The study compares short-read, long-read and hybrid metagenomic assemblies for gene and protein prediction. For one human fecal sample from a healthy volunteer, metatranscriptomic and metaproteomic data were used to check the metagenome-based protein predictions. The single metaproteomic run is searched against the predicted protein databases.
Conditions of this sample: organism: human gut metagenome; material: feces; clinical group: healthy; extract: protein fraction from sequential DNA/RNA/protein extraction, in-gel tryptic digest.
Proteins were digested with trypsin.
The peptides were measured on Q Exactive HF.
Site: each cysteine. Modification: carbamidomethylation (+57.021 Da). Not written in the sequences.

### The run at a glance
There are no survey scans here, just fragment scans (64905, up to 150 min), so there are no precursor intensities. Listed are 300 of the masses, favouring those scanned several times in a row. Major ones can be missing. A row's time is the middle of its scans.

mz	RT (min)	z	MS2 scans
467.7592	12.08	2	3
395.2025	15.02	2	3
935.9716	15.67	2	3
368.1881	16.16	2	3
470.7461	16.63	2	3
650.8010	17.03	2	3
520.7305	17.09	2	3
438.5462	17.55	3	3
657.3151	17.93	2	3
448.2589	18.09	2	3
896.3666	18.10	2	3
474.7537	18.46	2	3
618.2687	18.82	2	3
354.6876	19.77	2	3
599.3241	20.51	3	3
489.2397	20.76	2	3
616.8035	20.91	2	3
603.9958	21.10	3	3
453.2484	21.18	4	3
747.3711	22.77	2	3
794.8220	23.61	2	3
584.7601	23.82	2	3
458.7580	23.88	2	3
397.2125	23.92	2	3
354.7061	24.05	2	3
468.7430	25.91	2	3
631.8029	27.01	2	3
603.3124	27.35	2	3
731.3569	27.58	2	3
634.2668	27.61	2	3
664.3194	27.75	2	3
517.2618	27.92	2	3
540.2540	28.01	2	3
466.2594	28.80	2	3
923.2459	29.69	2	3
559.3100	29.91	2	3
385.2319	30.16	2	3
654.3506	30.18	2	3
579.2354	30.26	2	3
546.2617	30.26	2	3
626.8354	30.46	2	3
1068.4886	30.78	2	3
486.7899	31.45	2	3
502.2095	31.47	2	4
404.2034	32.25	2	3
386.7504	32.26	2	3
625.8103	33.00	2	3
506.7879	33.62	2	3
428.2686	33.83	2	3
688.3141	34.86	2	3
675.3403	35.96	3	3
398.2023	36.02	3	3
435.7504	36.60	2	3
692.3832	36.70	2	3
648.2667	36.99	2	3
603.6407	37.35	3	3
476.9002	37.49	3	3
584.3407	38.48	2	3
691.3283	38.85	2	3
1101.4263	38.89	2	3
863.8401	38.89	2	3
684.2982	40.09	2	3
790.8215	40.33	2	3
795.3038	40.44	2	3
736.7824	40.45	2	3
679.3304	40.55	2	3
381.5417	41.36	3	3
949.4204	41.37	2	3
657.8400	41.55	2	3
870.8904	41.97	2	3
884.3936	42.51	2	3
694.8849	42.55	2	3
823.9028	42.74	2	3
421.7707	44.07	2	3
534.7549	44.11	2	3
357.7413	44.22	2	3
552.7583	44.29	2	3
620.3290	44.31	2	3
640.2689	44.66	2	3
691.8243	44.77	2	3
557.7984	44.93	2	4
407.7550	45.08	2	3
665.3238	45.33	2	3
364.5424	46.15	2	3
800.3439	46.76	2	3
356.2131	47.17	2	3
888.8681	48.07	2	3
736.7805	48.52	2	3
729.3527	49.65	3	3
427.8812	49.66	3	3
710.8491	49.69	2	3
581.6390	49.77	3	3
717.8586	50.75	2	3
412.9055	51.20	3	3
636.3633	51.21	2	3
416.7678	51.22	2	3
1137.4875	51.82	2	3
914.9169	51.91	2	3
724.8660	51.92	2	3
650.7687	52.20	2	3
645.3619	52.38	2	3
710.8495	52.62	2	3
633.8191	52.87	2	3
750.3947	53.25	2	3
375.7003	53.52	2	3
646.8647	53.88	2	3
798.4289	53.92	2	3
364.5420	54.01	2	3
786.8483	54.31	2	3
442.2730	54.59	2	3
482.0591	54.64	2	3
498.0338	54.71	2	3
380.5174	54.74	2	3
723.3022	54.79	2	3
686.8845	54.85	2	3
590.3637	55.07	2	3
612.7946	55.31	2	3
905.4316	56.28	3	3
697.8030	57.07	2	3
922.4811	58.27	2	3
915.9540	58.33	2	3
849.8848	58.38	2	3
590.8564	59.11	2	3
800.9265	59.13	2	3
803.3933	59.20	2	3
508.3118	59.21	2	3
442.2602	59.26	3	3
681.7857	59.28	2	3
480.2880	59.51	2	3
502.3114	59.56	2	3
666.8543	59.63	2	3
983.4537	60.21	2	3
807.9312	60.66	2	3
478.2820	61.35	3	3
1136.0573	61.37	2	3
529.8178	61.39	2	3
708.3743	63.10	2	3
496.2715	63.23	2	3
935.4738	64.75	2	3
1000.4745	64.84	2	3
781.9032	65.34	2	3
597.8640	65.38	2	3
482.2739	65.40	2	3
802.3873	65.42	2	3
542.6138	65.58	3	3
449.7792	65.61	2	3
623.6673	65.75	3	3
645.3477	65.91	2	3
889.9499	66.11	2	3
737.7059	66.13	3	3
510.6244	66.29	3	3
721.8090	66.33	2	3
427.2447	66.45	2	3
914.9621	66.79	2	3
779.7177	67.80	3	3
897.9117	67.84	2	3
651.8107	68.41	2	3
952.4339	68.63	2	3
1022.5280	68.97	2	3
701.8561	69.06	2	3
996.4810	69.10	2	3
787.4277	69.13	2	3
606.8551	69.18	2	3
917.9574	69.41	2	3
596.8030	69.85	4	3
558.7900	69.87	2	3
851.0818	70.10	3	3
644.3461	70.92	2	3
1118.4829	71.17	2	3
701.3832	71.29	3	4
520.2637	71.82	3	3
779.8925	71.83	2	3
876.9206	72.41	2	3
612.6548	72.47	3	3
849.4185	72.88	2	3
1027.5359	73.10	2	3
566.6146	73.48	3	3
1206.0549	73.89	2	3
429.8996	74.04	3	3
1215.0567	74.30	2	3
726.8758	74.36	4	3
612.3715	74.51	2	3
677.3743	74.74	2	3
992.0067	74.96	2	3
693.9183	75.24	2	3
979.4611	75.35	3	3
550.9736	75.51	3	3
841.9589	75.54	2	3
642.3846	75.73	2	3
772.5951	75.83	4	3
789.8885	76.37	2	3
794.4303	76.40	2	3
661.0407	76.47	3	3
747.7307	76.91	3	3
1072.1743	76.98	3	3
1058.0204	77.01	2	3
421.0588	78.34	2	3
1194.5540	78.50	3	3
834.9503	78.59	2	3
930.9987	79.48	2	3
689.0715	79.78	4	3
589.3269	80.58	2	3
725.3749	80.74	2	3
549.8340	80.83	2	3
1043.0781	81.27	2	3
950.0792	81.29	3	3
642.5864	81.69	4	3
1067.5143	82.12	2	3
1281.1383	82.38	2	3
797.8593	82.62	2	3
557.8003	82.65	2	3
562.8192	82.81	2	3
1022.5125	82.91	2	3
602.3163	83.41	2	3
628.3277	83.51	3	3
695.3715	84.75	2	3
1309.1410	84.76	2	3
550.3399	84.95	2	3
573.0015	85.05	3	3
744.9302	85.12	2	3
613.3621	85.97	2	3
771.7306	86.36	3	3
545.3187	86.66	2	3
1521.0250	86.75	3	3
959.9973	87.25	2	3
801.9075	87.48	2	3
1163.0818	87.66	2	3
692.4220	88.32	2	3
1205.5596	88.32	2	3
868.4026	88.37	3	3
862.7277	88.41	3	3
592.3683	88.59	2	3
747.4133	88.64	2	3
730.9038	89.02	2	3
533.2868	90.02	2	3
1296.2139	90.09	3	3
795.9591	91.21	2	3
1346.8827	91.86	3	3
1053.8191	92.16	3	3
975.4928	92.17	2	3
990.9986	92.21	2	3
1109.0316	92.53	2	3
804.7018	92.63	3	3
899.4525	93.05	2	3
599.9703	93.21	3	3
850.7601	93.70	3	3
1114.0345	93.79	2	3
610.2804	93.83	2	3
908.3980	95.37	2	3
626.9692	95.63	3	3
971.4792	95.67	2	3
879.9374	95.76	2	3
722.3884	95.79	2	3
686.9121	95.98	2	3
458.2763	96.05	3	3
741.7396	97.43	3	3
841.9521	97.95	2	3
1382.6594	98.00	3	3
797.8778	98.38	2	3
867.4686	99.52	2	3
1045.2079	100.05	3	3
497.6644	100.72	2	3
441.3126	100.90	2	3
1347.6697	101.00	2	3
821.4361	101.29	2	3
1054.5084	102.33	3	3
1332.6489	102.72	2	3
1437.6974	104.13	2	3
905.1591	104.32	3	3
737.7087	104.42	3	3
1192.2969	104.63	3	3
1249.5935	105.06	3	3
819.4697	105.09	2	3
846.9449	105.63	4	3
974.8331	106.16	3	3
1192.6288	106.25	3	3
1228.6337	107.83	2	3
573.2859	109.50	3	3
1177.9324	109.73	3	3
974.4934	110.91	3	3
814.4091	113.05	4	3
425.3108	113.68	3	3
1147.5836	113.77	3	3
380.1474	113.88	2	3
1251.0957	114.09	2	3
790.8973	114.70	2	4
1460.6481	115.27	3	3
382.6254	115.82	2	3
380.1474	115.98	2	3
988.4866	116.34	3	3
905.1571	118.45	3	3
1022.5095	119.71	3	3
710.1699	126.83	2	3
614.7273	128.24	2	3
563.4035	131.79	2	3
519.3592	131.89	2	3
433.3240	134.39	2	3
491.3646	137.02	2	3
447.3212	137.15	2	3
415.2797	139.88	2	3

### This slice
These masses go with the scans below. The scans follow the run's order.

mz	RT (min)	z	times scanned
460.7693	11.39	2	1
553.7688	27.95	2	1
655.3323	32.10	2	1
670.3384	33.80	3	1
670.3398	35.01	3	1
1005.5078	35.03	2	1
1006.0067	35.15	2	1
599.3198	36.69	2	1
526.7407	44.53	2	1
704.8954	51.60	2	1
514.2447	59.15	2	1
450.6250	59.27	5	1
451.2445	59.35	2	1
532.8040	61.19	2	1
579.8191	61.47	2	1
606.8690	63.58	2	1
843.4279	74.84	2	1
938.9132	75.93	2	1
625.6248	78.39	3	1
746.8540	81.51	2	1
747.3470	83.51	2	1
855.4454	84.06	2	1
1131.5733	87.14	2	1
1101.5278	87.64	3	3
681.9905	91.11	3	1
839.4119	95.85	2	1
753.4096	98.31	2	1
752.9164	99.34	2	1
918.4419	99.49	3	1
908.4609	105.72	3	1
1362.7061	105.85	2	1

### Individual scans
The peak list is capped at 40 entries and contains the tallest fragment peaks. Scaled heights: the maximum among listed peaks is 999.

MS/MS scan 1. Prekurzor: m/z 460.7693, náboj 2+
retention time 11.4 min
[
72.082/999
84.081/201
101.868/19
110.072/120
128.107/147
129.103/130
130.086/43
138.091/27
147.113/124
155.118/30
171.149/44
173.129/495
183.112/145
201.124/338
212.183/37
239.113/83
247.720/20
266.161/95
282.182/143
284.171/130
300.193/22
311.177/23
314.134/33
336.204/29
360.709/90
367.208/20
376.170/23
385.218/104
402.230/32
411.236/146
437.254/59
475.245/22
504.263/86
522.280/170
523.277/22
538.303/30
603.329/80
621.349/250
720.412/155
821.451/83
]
Rank 1: VTVVHTHK
Probability: 99%
Close rivals: none found
Marked peaks:
mz,ion
72.08,imm(V)
84.08,imm(K-NH3)
110.07,imm(H)
129.10,y1-H2O
130.09,y1-NH3
147.11,y1
173.13,a2
183.11,b2-H2O
201.12,b2
239.11,int HT
266.16,y2-H2O
282.18,b3-H2O
284.17,y2
300.19,b3
311.18,y5^2
336.20,int VVH
360.71,y6^2
367.21,y3-H2O
385.22,y3
402.23,y7-H2O^2
411.24,y7^2
437.25,int TVVH
475.25,int VHTH
504.26,y4-H2O
522.28,y4
603.33,y5-H2O
621.35,y5
720.41,y6
821.45,y7

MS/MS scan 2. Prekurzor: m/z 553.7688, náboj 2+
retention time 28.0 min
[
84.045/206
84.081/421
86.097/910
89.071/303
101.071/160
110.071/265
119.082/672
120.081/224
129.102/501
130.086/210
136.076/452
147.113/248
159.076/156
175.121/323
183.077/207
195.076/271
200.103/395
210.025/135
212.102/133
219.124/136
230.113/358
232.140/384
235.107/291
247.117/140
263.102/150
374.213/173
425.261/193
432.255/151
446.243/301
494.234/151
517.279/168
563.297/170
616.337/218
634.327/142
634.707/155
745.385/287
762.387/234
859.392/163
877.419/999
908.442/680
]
Rank 1: TTNCLAPMAK
Probability: 70%
Close rivals: none found
Marked peaks:
mz,ion
84.08,imm(K-NH3)
86.10,imm(L/I)
129.10,y1-H2O
130.09,y1-NH3
147.11,y1
446.24,y4
494.23,y9-H2O^2
517.28,y5

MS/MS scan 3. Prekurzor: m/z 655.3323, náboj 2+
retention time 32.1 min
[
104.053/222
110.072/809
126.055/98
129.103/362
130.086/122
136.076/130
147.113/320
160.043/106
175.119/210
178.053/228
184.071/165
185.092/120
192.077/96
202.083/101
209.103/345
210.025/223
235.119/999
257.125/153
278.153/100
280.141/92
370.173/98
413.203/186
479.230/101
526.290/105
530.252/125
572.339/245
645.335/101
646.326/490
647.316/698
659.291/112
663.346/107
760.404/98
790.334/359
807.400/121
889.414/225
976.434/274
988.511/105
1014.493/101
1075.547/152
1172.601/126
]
Rank 1: HPSVEIPASNMK
Probability: 99%
Close rivals: none found
Marked peaks:
mz,ion
104.05,imm(M)
110.07,imm(H)
129.10,y1-H2O
130.09,y1-NH3
147.11,y1
184.07,int SN-H2O
185.09,int PS
202.08,int SN
235.12,b2
278.15,y2
370.17,int PASN
413.20,int PSVE
479.23,y4
526.29,int PSVEI
645.34,b6-H2O
646.33,prec-H2O^2
647.32,y6
663.35,b6
760.40,b7
988.51,y9
1014.49,b10-H2O
1075.55,y10
1172.60,y11

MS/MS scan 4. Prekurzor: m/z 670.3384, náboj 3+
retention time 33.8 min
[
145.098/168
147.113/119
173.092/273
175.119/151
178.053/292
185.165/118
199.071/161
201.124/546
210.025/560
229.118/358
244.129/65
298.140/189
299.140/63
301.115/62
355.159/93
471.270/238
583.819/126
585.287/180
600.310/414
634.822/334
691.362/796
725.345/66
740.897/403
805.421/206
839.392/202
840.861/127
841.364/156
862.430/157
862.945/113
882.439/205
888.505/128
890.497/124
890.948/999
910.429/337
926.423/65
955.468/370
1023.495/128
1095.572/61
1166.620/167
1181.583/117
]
Rank 1: VEGNEVLVTRPNDDPQAR
Probability: 99%
Close rivals: none found
Marked peaks:
mz,ion
175.12,y1
201.12,a2
229.12,b2
301.12,int EGN
471.27,y4
585.29,y10^2
634.82,y11^2
691.36,y12^2
740.90,y13^2
805.42,y14^2
862.43,y15^2
882.44,b16^2
890.95,y16^2
955.47,y17^2

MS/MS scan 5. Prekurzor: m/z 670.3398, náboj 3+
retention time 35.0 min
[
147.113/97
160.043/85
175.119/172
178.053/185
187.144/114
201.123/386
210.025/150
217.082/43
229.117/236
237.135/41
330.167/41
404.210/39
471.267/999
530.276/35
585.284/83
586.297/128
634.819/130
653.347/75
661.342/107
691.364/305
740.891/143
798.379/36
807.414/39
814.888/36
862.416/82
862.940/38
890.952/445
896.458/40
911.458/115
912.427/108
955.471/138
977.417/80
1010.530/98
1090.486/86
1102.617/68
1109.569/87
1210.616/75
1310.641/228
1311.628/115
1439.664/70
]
Same precursor as scan 4. The peaks in common include scan 4's y1, y4, y10^2, y11^2, y12^2, y13^2, y16^2 and y17^2.
Rank 1: VEGNEVLVTRPNDDPQAR
Probability: 99%
Close rivals: none found
Marked peaks:
mz,ion
175.12,y1
201.12,a2
229.12,b2
471.27,y4
585.28,y10^2
586.30,y5
634.82,y11^2
691.36,y12^2
740.89,y13^2
890.95,y16^2
912.43,y8
955.47,y17^2

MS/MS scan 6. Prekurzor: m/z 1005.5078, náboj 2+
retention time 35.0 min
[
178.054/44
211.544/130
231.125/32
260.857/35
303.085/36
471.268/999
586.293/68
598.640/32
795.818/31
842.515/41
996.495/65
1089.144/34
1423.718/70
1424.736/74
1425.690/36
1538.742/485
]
Rank 1: VEGNEVLVTRPNDDPQAR at M+1
Probability: 60%
Close rivals: none found
Marked peaks:
mz,ion
471.27,y4
586.29,y5
996.50,prec-NH3^2
1423.72,b13
1538.74,b14

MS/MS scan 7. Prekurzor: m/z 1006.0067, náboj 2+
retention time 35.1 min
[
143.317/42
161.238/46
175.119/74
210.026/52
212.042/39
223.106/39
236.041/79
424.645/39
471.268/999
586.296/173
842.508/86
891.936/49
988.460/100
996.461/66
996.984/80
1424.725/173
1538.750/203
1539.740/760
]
Rank 1: VEGNEVLVTRPNDDPQAR at M+2
Probability: 30%
Close rivals: VEGNEVLVTRPN[Deamidated]DDPQAR at M+1, 15%; VEGN[Deamidated]EVLVTRPNDDPQAR at M+1, 10%
A deamidated peptide is hard to tell from a heavier isotope of the unmodified one.
Marked peaks (best match):
mz,ion
175.12,y1
471.27,y4
586.30,y5
1538.75,b14

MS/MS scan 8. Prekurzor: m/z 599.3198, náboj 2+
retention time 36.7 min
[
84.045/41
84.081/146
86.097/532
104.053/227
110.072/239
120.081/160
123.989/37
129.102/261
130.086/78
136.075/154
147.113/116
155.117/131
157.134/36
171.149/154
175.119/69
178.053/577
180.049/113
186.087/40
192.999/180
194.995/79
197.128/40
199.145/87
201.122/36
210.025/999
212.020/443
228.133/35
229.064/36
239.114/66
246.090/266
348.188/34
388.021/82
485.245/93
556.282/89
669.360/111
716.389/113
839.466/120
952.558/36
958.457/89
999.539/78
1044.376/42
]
Rank 1: MNLGIIAHNSK
Probability: 45%
Close rivals: MNIGIIAHNSK, 45%
I/L variants: identical fragment masses.
Marked peaks (best match):
mz,ion
84.08,imm(K-NH3)
86.10,imm(L/I)
104.05,imm(M)
110.07,imm(H)
129.10,y1-H2O
130.09,y1-NH3
147.11,y1
229.06,b2-NH3
246.09,b2
348.19,y3
485.25,y4
556.28,y5
669.36,y6
839.47,y8
952.56,y9

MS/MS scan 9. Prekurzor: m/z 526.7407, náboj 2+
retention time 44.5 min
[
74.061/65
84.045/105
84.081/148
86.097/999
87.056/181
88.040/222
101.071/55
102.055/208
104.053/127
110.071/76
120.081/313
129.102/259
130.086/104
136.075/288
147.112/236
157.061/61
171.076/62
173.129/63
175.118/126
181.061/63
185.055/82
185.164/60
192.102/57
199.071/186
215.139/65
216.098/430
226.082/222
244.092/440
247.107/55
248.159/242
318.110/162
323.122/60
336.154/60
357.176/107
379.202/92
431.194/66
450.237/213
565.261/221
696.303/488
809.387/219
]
Rank 1: NEIMDAMTK
Probability: 99%
Close rivals: none found
Marked peaks:
mz,ion
74.06,imm(T)
84.05,imm(E-H2O)
84.08,imm(K-NH3)
86.10,imm(L/I)
87.06,a1
88.04,imm(D)
102.06,imm(E)
104.05,imm(M)
129.10,y1-H2O
130.09,y1-NH3
147.11,y1
216.10,a2
226.08,b2-H2O
244.09,b2
248.16,y2
318.11,int MDA
357.18,b3
379.20,y3
431.19,int IMDA
450.24,y4
565.26,y5
696.30,y6
809.39,y7

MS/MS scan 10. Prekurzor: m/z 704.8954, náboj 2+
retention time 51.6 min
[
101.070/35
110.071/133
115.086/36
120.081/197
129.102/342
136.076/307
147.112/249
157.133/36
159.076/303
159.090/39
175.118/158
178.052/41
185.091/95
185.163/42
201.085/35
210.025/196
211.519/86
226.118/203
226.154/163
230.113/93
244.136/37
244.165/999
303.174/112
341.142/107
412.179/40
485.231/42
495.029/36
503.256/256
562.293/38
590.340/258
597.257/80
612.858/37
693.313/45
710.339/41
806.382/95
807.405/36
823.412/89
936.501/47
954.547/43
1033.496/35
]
Rank 1: TGAPQDANAILIPK
Probability: 90%
Close rivals: none found
Marked peaks:
mz,ion
101.07,imm(Q)
129.10,y1-H2O
147.11,y1
159.08,b2
226.12,int GAP
226.15,y2-H2O
230.11,b3
244.17,y2
341.14,int PQD
412.18,int APQD
590.34,y11^2
597.26,int PQDANA

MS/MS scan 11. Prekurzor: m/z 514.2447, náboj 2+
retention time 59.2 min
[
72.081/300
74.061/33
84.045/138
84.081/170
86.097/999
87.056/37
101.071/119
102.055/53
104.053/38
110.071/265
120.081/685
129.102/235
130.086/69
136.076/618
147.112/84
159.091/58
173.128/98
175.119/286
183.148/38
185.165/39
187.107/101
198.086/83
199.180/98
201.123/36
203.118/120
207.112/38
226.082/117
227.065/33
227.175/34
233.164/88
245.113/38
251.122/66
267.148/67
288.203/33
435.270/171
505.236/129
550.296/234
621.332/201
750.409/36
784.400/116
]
Rank 1: QDYADFLR
Probability: 99%
Close rivals: none found
Marked peaks:
mz,ion
84.05,imm(Q-NH3)
86.10,imm(L/I)
101.07,a1
120.08,imm(F)
136.08,imm(Y)
175.12,y1
226.08,b2-H2O
227.07,b2-NH3
288.20,y2
435.27,y3
505.24,prec-H2O^2
550.30,y4
621.33,y5
784.40,y6

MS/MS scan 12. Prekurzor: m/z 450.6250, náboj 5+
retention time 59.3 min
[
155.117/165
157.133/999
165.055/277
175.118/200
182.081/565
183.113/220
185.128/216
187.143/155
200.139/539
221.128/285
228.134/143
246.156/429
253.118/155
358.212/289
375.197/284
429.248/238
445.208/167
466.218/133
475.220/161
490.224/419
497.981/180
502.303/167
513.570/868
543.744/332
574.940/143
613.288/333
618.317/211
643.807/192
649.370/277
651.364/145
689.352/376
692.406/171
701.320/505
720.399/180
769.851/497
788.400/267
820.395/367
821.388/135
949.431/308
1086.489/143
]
Rank 1: ALNLDAIHDTVHEMAKDEAR
Probability: 99%
Close rivals: none found
Marked peaks:
mz,ion
157.13,a2
175.12,y1
185.13,b2
200.14,int AK
228.13,int LN
246.16,y2
375.20,y3
466.22,y8-H2O^2
475.22,y8^2
490.22,y4
513.57,y13^3
543.74,y9^2
574.94,y15^3
613.29,y16^3
618.32,y5
643.81,y11^2
689.35,y6
701.32,y12^2
769.85,y13^2
820.40,y7
949.43,y8
1086.49,y9

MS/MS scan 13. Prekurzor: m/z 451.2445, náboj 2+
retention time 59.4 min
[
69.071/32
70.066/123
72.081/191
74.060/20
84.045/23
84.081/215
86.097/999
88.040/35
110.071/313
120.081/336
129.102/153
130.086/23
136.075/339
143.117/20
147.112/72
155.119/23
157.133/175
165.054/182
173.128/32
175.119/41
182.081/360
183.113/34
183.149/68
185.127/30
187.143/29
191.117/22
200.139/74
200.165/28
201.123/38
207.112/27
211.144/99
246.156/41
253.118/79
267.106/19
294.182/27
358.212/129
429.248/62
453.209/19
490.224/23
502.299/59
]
Rank 1: KYPIFAY
Probability: 40%
Close rivals: none found
Marked peaks:
mz,ion
70.07,imm(P)
84.08,imm(K-NH3)
86.10,imm(L/I)
120.08,imm(F)
136.08,imm(Y)
182.08,y1
183.15,int PI-CO
211.14,int PI
253.12,y2
358.21,int PIF
429.25,int PIFA
502.30,b4

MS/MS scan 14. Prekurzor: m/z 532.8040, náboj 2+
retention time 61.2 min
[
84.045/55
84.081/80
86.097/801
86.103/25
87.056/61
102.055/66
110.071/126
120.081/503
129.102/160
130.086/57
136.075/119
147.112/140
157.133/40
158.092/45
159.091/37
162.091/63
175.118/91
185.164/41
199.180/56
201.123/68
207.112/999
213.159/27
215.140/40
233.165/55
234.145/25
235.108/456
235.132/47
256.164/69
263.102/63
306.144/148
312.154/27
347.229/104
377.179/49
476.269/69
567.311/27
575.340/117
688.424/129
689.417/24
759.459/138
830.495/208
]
Rank 1: SFAALVETVK
Probability: 99%
Close rivals: none found
Marked peaks:
mz,ion
84.05,imm(E-H2O)
84.08,imm(K-NH3)
86.10,imm(L/I)
102.06,imm(E)
120.08,imm(F)
129.10,y1-H2O
130.09,y1-NH3
147.11,y1
185.16,int LV-CO
201.12,int TV
207.11,a2
213.16,int LV
235.11,b2
256.16,int AAL
306.14,b3
347.23,y3
377.18,b4
476.27,y4
575.34,y5
688.42,y6
759.46,y7
830.50,y8

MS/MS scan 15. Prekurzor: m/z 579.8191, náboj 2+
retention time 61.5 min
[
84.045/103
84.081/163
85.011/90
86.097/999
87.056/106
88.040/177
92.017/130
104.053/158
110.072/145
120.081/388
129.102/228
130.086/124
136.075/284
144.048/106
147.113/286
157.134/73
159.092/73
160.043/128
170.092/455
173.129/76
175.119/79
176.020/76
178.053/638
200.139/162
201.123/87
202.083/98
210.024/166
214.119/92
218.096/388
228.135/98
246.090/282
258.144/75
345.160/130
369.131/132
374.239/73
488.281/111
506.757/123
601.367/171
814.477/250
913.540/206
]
Rank 1: MNVGAQNALLK
Probability: 55%
Close rivals: none found
Marked peaks:
mz,ion
84.05,imm(Q-NH3)
84.08,imm(K-NH3)
86.10,imm(L/I)
87.06,imm(N)
104.05,imm(M)
129.10,y1-H2O
130.09,y1-NH3
147.11,y1
218.10,a2
228.14,int VGA
246.09,b2
345.16,b3
814.48,y8
913.54,y9

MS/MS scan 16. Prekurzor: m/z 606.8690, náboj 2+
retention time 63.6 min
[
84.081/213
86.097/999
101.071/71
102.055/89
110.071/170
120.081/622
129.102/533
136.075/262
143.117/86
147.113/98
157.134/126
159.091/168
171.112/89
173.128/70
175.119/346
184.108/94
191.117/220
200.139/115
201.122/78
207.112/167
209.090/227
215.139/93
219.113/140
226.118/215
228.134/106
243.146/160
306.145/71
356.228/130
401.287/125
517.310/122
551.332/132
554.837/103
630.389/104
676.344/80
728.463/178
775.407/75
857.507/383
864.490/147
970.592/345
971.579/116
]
Rank 1: NKLELVDILR
Probability: 99%
Close rivals: none found
Marked peaks:
mz,ion
84.08,imm(K-NH3)
86.10,imm(L/I)
102.06,imm(E)
175.12,y1
226.12,b2-NH3
243.15,b2
356.23,b3
401.29,y3
728.46,y6
857.51,y7
970.59,y8

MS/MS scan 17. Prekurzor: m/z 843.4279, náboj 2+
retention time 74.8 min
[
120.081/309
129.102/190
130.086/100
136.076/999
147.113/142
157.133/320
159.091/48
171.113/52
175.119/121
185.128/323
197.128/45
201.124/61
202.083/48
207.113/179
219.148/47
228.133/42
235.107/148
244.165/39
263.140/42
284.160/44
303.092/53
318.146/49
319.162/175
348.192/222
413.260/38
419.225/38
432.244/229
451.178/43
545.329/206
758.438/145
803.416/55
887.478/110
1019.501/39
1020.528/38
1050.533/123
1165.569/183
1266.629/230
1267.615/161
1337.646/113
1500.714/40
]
Rank 1: AIYATDYENVILGDK at M+1
Probability: 99%
Close rivals: none found
Marked peaks:
mz,ion
129.10,y1-H2O
130.09,y1-NH3
136.08,imm(Y)
147.11,y1
157.13,a2
171.11,int LG
185.13,b2
207.11,int YA-CO
235.11,int YA
319.16,y3
348.19,b3
419.23,b4
432.24,y4
451.18,int YATD
545.33,y5
758.44,y7
887.48,y8
1050.53,y9
1165.57,y10
1266.63,y11
1337.65,y12
1500.71,y13

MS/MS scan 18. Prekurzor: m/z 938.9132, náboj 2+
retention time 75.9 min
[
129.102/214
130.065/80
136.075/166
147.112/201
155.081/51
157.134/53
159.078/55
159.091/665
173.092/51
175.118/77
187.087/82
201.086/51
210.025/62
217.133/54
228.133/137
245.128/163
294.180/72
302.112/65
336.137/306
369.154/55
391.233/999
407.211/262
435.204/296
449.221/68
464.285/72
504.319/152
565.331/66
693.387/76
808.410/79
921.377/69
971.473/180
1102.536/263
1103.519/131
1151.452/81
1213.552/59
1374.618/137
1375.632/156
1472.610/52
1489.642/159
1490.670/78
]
Rank 1: EAWDGSQMYDQTGFLK at M+1
Probability: 99%
Close rivals: none found
Marked peaks:
mz,ion
129.10,y1-H2O
136.08,imm(Y)
147.11,y1
159.09,imm(W)
173.09,a2
201.09,b2
369.15,b3-H2O
464.29,y4
565.33,y5
693.39,y6
808.41,y7
971.47,y8
1102.54,y9
1213.55,y10-NH3
1374.62,y12
1375.63,y12+i
1472.61,y13-NH3
1489.64,y13

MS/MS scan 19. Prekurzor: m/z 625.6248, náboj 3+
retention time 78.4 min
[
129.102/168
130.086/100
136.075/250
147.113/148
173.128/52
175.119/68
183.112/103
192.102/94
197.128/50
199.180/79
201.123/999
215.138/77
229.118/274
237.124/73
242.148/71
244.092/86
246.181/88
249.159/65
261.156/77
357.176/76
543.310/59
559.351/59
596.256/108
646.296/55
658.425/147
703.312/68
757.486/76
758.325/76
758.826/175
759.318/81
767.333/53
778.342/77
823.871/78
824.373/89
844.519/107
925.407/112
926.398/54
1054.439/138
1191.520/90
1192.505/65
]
Rank 1: unassigned

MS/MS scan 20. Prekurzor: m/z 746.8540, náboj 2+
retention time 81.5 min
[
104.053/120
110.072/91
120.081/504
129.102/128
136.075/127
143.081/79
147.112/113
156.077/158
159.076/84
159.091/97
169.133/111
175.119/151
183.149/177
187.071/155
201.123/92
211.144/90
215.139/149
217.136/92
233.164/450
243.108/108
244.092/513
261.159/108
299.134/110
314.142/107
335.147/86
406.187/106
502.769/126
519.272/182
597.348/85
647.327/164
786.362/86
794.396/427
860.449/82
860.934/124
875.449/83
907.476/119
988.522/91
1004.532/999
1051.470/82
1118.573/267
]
Rank 1: DAGMNPIFQLACR
Probability: 99%
Close rivals: none found
Marked peaks:
mz,ion
104.05,imm(M)
120.08,imm(F)
159.08,a2
175.12,y1
183.15,int PI-CO
187.07,b2
211.14,int PI
233.16,int IF-CO
244.09,b3
261.16,int IF
335.15,y2
406.19,y3
502.77,y8^2
519.27,y4
647.33,y5
794.40,y6
907.48,y7
1004.53,y8
1118.57,y9

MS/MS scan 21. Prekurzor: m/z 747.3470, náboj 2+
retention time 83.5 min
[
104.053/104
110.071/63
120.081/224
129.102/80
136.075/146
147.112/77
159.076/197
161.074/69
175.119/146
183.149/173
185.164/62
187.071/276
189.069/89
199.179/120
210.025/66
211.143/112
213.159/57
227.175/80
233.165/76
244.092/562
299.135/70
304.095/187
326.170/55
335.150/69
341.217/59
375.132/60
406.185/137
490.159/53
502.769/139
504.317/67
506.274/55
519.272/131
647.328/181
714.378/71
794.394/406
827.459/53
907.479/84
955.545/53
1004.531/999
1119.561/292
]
Compared with scan 20, the neutral mass is about 0.99 Da heavier. Shared peaks include scan 20's y2, y3, y4, y5, y6, y7, y8 and y8^2. Moved by the same mass: that scan's y9 to 1119.56.
Rank 1: DAGMN[Deamidated]PIFQLACR
Probability: 99%
Close rivals: none found
Marked peaks:
mz,ion
104.05,imm(M)
120.08,imm(F)
159.08,a2
161.07,int GM-CO
175.12,y1
183.15,int PI-CO
187.07,b2
189.07,int GM
211.14,int PI
244.09,b3
304.10,int GMN[Deamidated]
326.17,int N[Deamidated]PI
335.15,y2
375.13,b4
406.19,y3
490.16,b5
502.77,y8^2
519.27,y4
647.33,y5
794.39,y6
907.48,y7
1004.53,y8
1119.56,y9

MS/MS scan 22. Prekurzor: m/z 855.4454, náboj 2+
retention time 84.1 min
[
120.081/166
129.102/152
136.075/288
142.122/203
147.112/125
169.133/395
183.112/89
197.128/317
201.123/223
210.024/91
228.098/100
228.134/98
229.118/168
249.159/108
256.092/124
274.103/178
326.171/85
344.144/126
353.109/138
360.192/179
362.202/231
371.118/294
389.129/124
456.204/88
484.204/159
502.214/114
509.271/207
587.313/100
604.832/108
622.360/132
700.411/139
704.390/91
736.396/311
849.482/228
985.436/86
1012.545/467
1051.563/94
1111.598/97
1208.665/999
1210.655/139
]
Rank 1: LDDGTPVYINLFSQK
Probability: 99%
Close rivals: none found
Marked peaks:
mz,ion
120.08,imm(F)
129.10,y1-H2O
136.08,imm(Y)
147.11,y1
169.13,int PV-CO
197.13,int PV
201.12,a2
228.13,int IN
229.12,b2
256.09,int DGT-H2O
274.10,int DGT
344.14,b3
360.19,int PVY
362.20,y3
389.13,int DDGT
484.20,b5-H2O
502.21,b5
509.27,y4
587.31,int PVYIN
604.83,y10^2
622.36,y5
736.40,y6
849.48,y7
1012.55,y8
1208.67,y10

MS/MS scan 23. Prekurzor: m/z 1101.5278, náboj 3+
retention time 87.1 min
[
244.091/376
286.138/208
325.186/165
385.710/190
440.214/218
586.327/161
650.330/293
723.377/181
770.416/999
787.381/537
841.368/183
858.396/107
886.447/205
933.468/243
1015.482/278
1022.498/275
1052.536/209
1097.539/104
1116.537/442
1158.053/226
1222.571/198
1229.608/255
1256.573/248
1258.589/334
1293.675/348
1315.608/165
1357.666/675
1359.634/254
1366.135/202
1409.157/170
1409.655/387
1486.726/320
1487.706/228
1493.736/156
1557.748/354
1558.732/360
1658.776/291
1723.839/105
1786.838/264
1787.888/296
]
Rank 1: GLDKASSNAQDGVSSVQTAEGALTEVHSM[Oxidation]LQR
Probability: 90%
Close rivals: none found
Marked peaks:
mz,ion
244.09,int QD
286.14,b3
586.33,y5-CH4SO
650.33,y5
723.38,y6-CH4SO
787.38,y6
886.45,y7
1015.48,y8
1052.54,y9-CH4SO
1116.54,y9
1229.61,y10
1256.57,y24-H2O^2
1258.59,b26^2
1293.68,y12-CH4SO
1357.67,y12
1366.14,y26^2
1409.66,y27^2
1486.73,y13
1557.75,y14
1658.78,y15
1786.84,y16

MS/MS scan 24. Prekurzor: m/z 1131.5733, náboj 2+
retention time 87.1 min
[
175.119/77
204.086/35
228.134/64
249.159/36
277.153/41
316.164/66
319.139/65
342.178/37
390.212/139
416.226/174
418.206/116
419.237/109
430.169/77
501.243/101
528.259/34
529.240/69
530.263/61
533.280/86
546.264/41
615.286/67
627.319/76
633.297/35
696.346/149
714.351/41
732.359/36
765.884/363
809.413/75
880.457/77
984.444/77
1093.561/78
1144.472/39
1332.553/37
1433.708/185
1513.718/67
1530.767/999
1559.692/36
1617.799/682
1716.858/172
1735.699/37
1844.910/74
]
Rank 1: GFGGVQVSPPNENVAIYNPFR
Probability: 99%
Close rivals: none found
Marked peaks:
mz,ion
175.12,y1
228.13,int VQ
249.16,int IY-CO
277.15,int IY
319.14,b4
342.18,int GGVQ
390.21,a5
418.21,b5
419.24,y3
528.26,b6-H2O
529.24,b6-NH3
533.28,y4
546.26,b6
627.32,b7-H2O
696.35,y5
714.35,b8-H2O
732.36,b8
765.88,y13^2
809.41,y14^2
880.46,y7
1093.56,y9
1433.71,y12
1513.72,y13-NH3
1530.77,y13
1617.80,y14
1716.86,y15
1844.91,y16

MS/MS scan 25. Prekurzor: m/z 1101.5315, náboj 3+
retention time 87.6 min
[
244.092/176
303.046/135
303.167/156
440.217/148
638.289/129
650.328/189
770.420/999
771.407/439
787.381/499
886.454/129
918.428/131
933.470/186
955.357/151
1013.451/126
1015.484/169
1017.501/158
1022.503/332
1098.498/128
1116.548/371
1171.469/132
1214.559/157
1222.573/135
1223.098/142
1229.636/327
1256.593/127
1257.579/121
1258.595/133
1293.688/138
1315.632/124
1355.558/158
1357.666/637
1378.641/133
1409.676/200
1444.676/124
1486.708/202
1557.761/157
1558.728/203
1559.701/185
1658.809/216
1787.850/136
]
The same precursor as scan 23. Shared peaks include scan 23's y7, y8, y9, y12, y13, y14, y15 and y27^2.
Rank 1: GLDKASSNAQDGVSSVQTAEGALTEVHSM[Oxidation]LQR
Probability: 90%
Close rivals: none found
Marked peaks:
mz,ion
650.33,y5
787.38,y6
886.45,y7
1015.48,y8
1116.55,y9
1229.64,y10
1256.59,y24-H2O^2
1258.60,b26^2
1293.69,y12-CH4SO
1357.67,y12
1409.68,y27^2
1486.71,y13
1557.76,y14
1658.81,y15

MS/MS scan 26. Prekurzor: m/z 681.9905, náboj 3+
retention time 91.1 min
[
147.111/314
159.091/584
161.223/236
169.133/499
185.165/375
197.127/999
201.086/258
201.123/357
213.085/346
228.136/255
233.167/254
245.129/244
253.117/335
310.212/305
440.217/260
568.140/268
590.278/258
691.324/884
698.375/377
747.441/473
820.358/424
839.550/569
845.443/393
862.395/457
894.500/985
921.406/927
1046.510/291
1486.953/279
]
Rank 1: EGYEQIAAIFTETADQEK at M+1
Probability: 90%
Close rivals: none found
Marked peaks:
mz,ion
147.11,y1
590.28,y5
691.32,y6
820.36,y7
862.40,b8
921.41,y8

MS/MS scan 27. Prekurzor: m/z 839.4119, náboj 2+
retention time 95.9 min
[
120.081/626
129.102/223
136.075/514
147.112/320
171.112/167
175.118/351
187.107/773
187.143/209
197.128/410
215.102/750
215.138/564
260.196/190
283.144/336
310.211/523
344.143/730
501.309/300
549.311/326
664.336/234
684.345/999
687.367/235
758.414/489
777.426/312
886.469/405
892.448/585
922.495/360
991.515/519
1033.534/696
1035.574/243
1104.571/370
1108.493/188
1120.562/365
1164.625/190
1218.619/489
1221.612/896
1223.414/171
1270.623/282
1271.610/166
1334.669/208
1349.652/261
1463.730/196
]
Rank 1: DVEITEVDIDNFIR
Probability: 90%
Close rivals: none found
Marked peaks:
mz,ion
120.08,imm(F)
175.12,y1
187.11,a2
187.14,int IT-CO
197.13,int IT-H2O
215.10,b2
215.14,int IT
344.14,b3
549.31,y4
664.34,y5
777.43,y6
892.45,y7
991.52,y8
1120.56,y9
1221.61,y10
1334.67,y11
1463.73,y12

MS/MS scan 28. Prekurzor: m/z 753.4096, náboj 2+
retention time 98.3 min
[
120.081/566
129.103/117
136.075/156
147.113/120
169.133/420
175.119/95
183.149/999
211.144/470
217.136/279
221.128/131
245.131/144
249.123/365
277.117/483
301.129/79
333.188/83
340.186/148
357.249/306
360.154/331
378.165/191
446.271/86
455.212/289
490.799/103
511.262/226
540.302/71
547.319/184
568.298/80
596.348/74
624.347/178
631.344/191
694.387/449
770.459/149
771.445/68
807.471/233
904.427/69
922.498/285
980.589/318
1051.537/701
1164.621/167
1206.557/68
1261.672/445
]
Rank 1: FETFPIWNIPLK at M+1
Probability: 50%
Close rivals: FETFPIWNLPLK at M+1, 50%
I/L variants: identical fragment masses.
Marked peaks (best match):
mz,ion
120.08,imm(F)
129.10,y1-H2O
147.11,y1
249.12,a2
277.12,b2
357.25,y3
360.15,b3-H2O
378.17,b3
490.80,y8^2
511.26,int PIWN
624.35,int PIWNI
770.46,y6
980.59,y8

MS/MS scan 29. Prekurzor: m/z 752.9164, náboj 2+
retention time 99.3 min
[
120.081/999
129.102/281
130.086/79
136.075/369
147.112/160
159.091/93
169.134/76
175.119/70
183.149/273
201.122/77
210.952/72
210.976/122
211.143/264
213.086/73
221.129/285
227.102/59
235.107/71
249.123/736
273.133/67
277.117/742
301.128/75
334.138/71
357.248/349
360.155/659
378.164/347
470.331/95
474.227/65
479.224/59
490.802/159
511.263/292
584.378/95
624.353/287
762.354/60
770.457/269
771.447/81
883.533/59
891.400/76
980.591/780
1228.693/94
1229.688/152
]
Rank 1: FETFPIWNIPLK
Probability: 50%
Close rivals: FETFPIWNLPLK, 50%
I/L variants: identical fragment masses.
Marked peaks (best match):
mz,ion
120.08,imm(F)
129.10,y1-H2O
130.09,y1-NH3
147.11,y1
159.09,imm(W)
183.15,int PI-CO
211.14,int PI
249.12,a2
273.13,int WN-CO
277.12,b2
301.13,int WN
357.25,y3
360.16,b3-H2O
378.16,b3
470.33,y4
490.80,y8^2
511.26,int PIWN
584.38,y5
770.46,y6
883.53,y7
980.59,y8
1228.69,y10

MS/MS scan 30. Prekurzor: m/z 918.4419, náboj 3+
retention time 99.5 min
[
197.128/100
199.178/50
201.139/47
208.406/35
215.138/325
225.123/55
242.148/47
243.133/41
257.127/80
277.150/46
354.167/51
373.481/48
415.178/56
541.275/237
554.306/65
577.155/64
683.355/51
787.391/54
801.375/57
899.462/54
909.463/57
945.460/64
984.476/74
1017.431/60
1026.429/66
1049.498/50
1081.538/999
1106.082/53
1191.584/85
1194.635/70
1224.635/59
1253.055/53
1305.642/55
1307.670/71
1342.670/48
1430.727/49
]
Rank 1: EIEVDAVCDGEDILIPGIMEHIER at M+1
Probability: 90%
Close rivals: none found
Marked peaks:
mz,ion
215.14,a2
225.12,b2-H2O
243.13,b2
354.17,b3-H2O
541.28,y9^2
554.31,y4
683.36,y5
909.46,y7-H2O
984.48,y8
1081.54,y9
1194.64,y10

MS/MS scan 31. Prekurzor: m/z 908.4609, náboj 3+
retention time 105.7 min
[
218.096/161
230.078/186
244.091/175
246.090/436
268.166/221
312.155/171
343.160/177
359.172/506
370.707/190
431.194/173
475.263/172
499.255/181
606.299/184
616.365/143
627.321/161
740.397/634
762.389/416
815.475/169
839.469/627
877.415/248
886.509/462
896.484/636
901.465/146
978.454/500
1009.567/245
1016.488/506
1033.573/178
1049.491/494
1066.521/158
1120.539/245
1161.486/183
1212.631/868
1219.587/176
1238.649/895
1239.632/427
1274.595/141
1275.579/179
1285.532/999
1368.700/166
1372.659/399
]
Rank 1: RNDIQIVGINDLCPVDYLAYMLK
Probability: 90%
Close rivals: none found
Marked peaks:
mz,ion
312.16,int PVD
343.16,int NDI
370.71,b6^2
499.26,b4
627.32,b5
740.40,b6
839.47,b7
896.48,b8
1009.57,b9
1212.63,y10
1238.65,b11
1372.66,y11

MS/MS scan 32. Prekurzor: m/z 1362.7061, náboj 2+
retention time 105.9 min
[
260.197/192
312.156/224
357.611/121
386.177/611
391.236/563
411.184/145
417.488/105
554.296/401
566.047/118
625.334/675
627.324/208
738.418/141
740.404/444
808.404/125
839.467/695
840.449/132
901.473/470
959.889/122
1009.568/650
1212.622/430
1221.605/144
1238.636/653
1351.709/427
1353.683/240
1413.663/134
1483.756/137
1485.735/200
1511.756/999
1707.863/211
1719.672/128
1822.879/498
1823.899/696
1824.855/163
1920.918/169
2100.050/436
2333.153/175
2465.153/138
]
Rank 1: RNDIQIVGINDLCPVDYLAYMLK at M+1
Probability: 99%
Close rivals: none found
Marked peaks:
mz,ion
260.20,y2
386.18,b3
391.24,y3
554.30,y4
625.33,y5
627.32,b5
738.42,y6
740.40,b6
839.47,b7
901.47,y7
1009.57,b9
1212.62,y10
1221.61,b11-NH3
1238.64,b11
1351.71,b12
1353.68,prec-NH3^2
1483.76,a13
1485.74,y12
1511.76,b13
1707.86,b15
1822.88,b16
2333.15,b20

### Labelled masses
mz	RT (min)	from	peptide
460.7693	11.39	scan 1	VTVVHTHK
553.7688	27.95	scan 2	TTNCLAPMAK (uncertain)
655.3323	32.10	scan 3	HPSVEIPASNMK
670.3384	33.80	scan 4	VEGNEVLVTRPNDDPQAR
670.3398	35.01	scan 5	VEGNEVLVTRPNDDPQAR
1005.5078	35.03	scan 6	VEGNEVLVTRPNDDPQAR at M+1 (uncertain)
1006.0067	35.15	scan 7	VEGNEVLVTRPNDDPQAR at M+2 (only a guess)
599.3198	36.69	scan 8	MNLGIIAHNSK (I or L uncertain)
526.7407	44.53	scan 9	NEIMDAMTK
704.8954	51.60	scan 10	TGAPQDANAILIPK
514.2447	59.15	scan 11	QDYADFLR
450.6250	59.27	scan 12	ALNLDAIHDTVHEMAKDEAR
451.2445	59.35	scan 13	KYPIFAY (only a guess)
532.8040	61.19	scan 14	SFAALVETVK
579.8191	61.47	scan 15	MNVGAQNALLK (uncertain)
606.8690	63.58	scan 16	NKLELVDILR
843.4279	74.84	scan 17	AIYATDYENVILGDK at M+1
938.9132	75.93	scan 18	EAWDGSQMYDQTGFLK at M+1
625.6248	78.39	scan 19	unknown
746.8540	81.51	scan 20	DAGMNPIFQLACR
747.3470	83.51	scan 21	DAGMN[Deamidated]PIFQLACR
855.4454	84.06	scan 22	LDDGTPVYINLFSQK
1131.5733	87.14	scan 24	GFGGVQVSPPNENVAIYNPFR
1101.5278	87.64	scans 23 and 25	GLDKASSNAQDGVSSVQTAEGALTEVHSM[Oxidation]LQR
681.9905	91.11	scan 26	EGYEQIAAIFTETADQEK at M+1
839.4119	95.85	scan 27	DVEITEVDIDNFIR
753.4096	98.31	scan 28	FETFPIWNIPLK at M+1 (I or L uncertain)
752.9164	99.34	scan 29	FETFPIWNIPLK (I or L uncertain)
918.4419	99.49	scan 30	EIEVDAVCDGEDILIPGIMEHIER at M+1
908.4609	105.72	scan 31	RNDIQIVGINDLCPVDYLAYMLK
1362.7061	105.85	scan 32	RNDIQIVGINDLCPVDYLAYMLK at M+1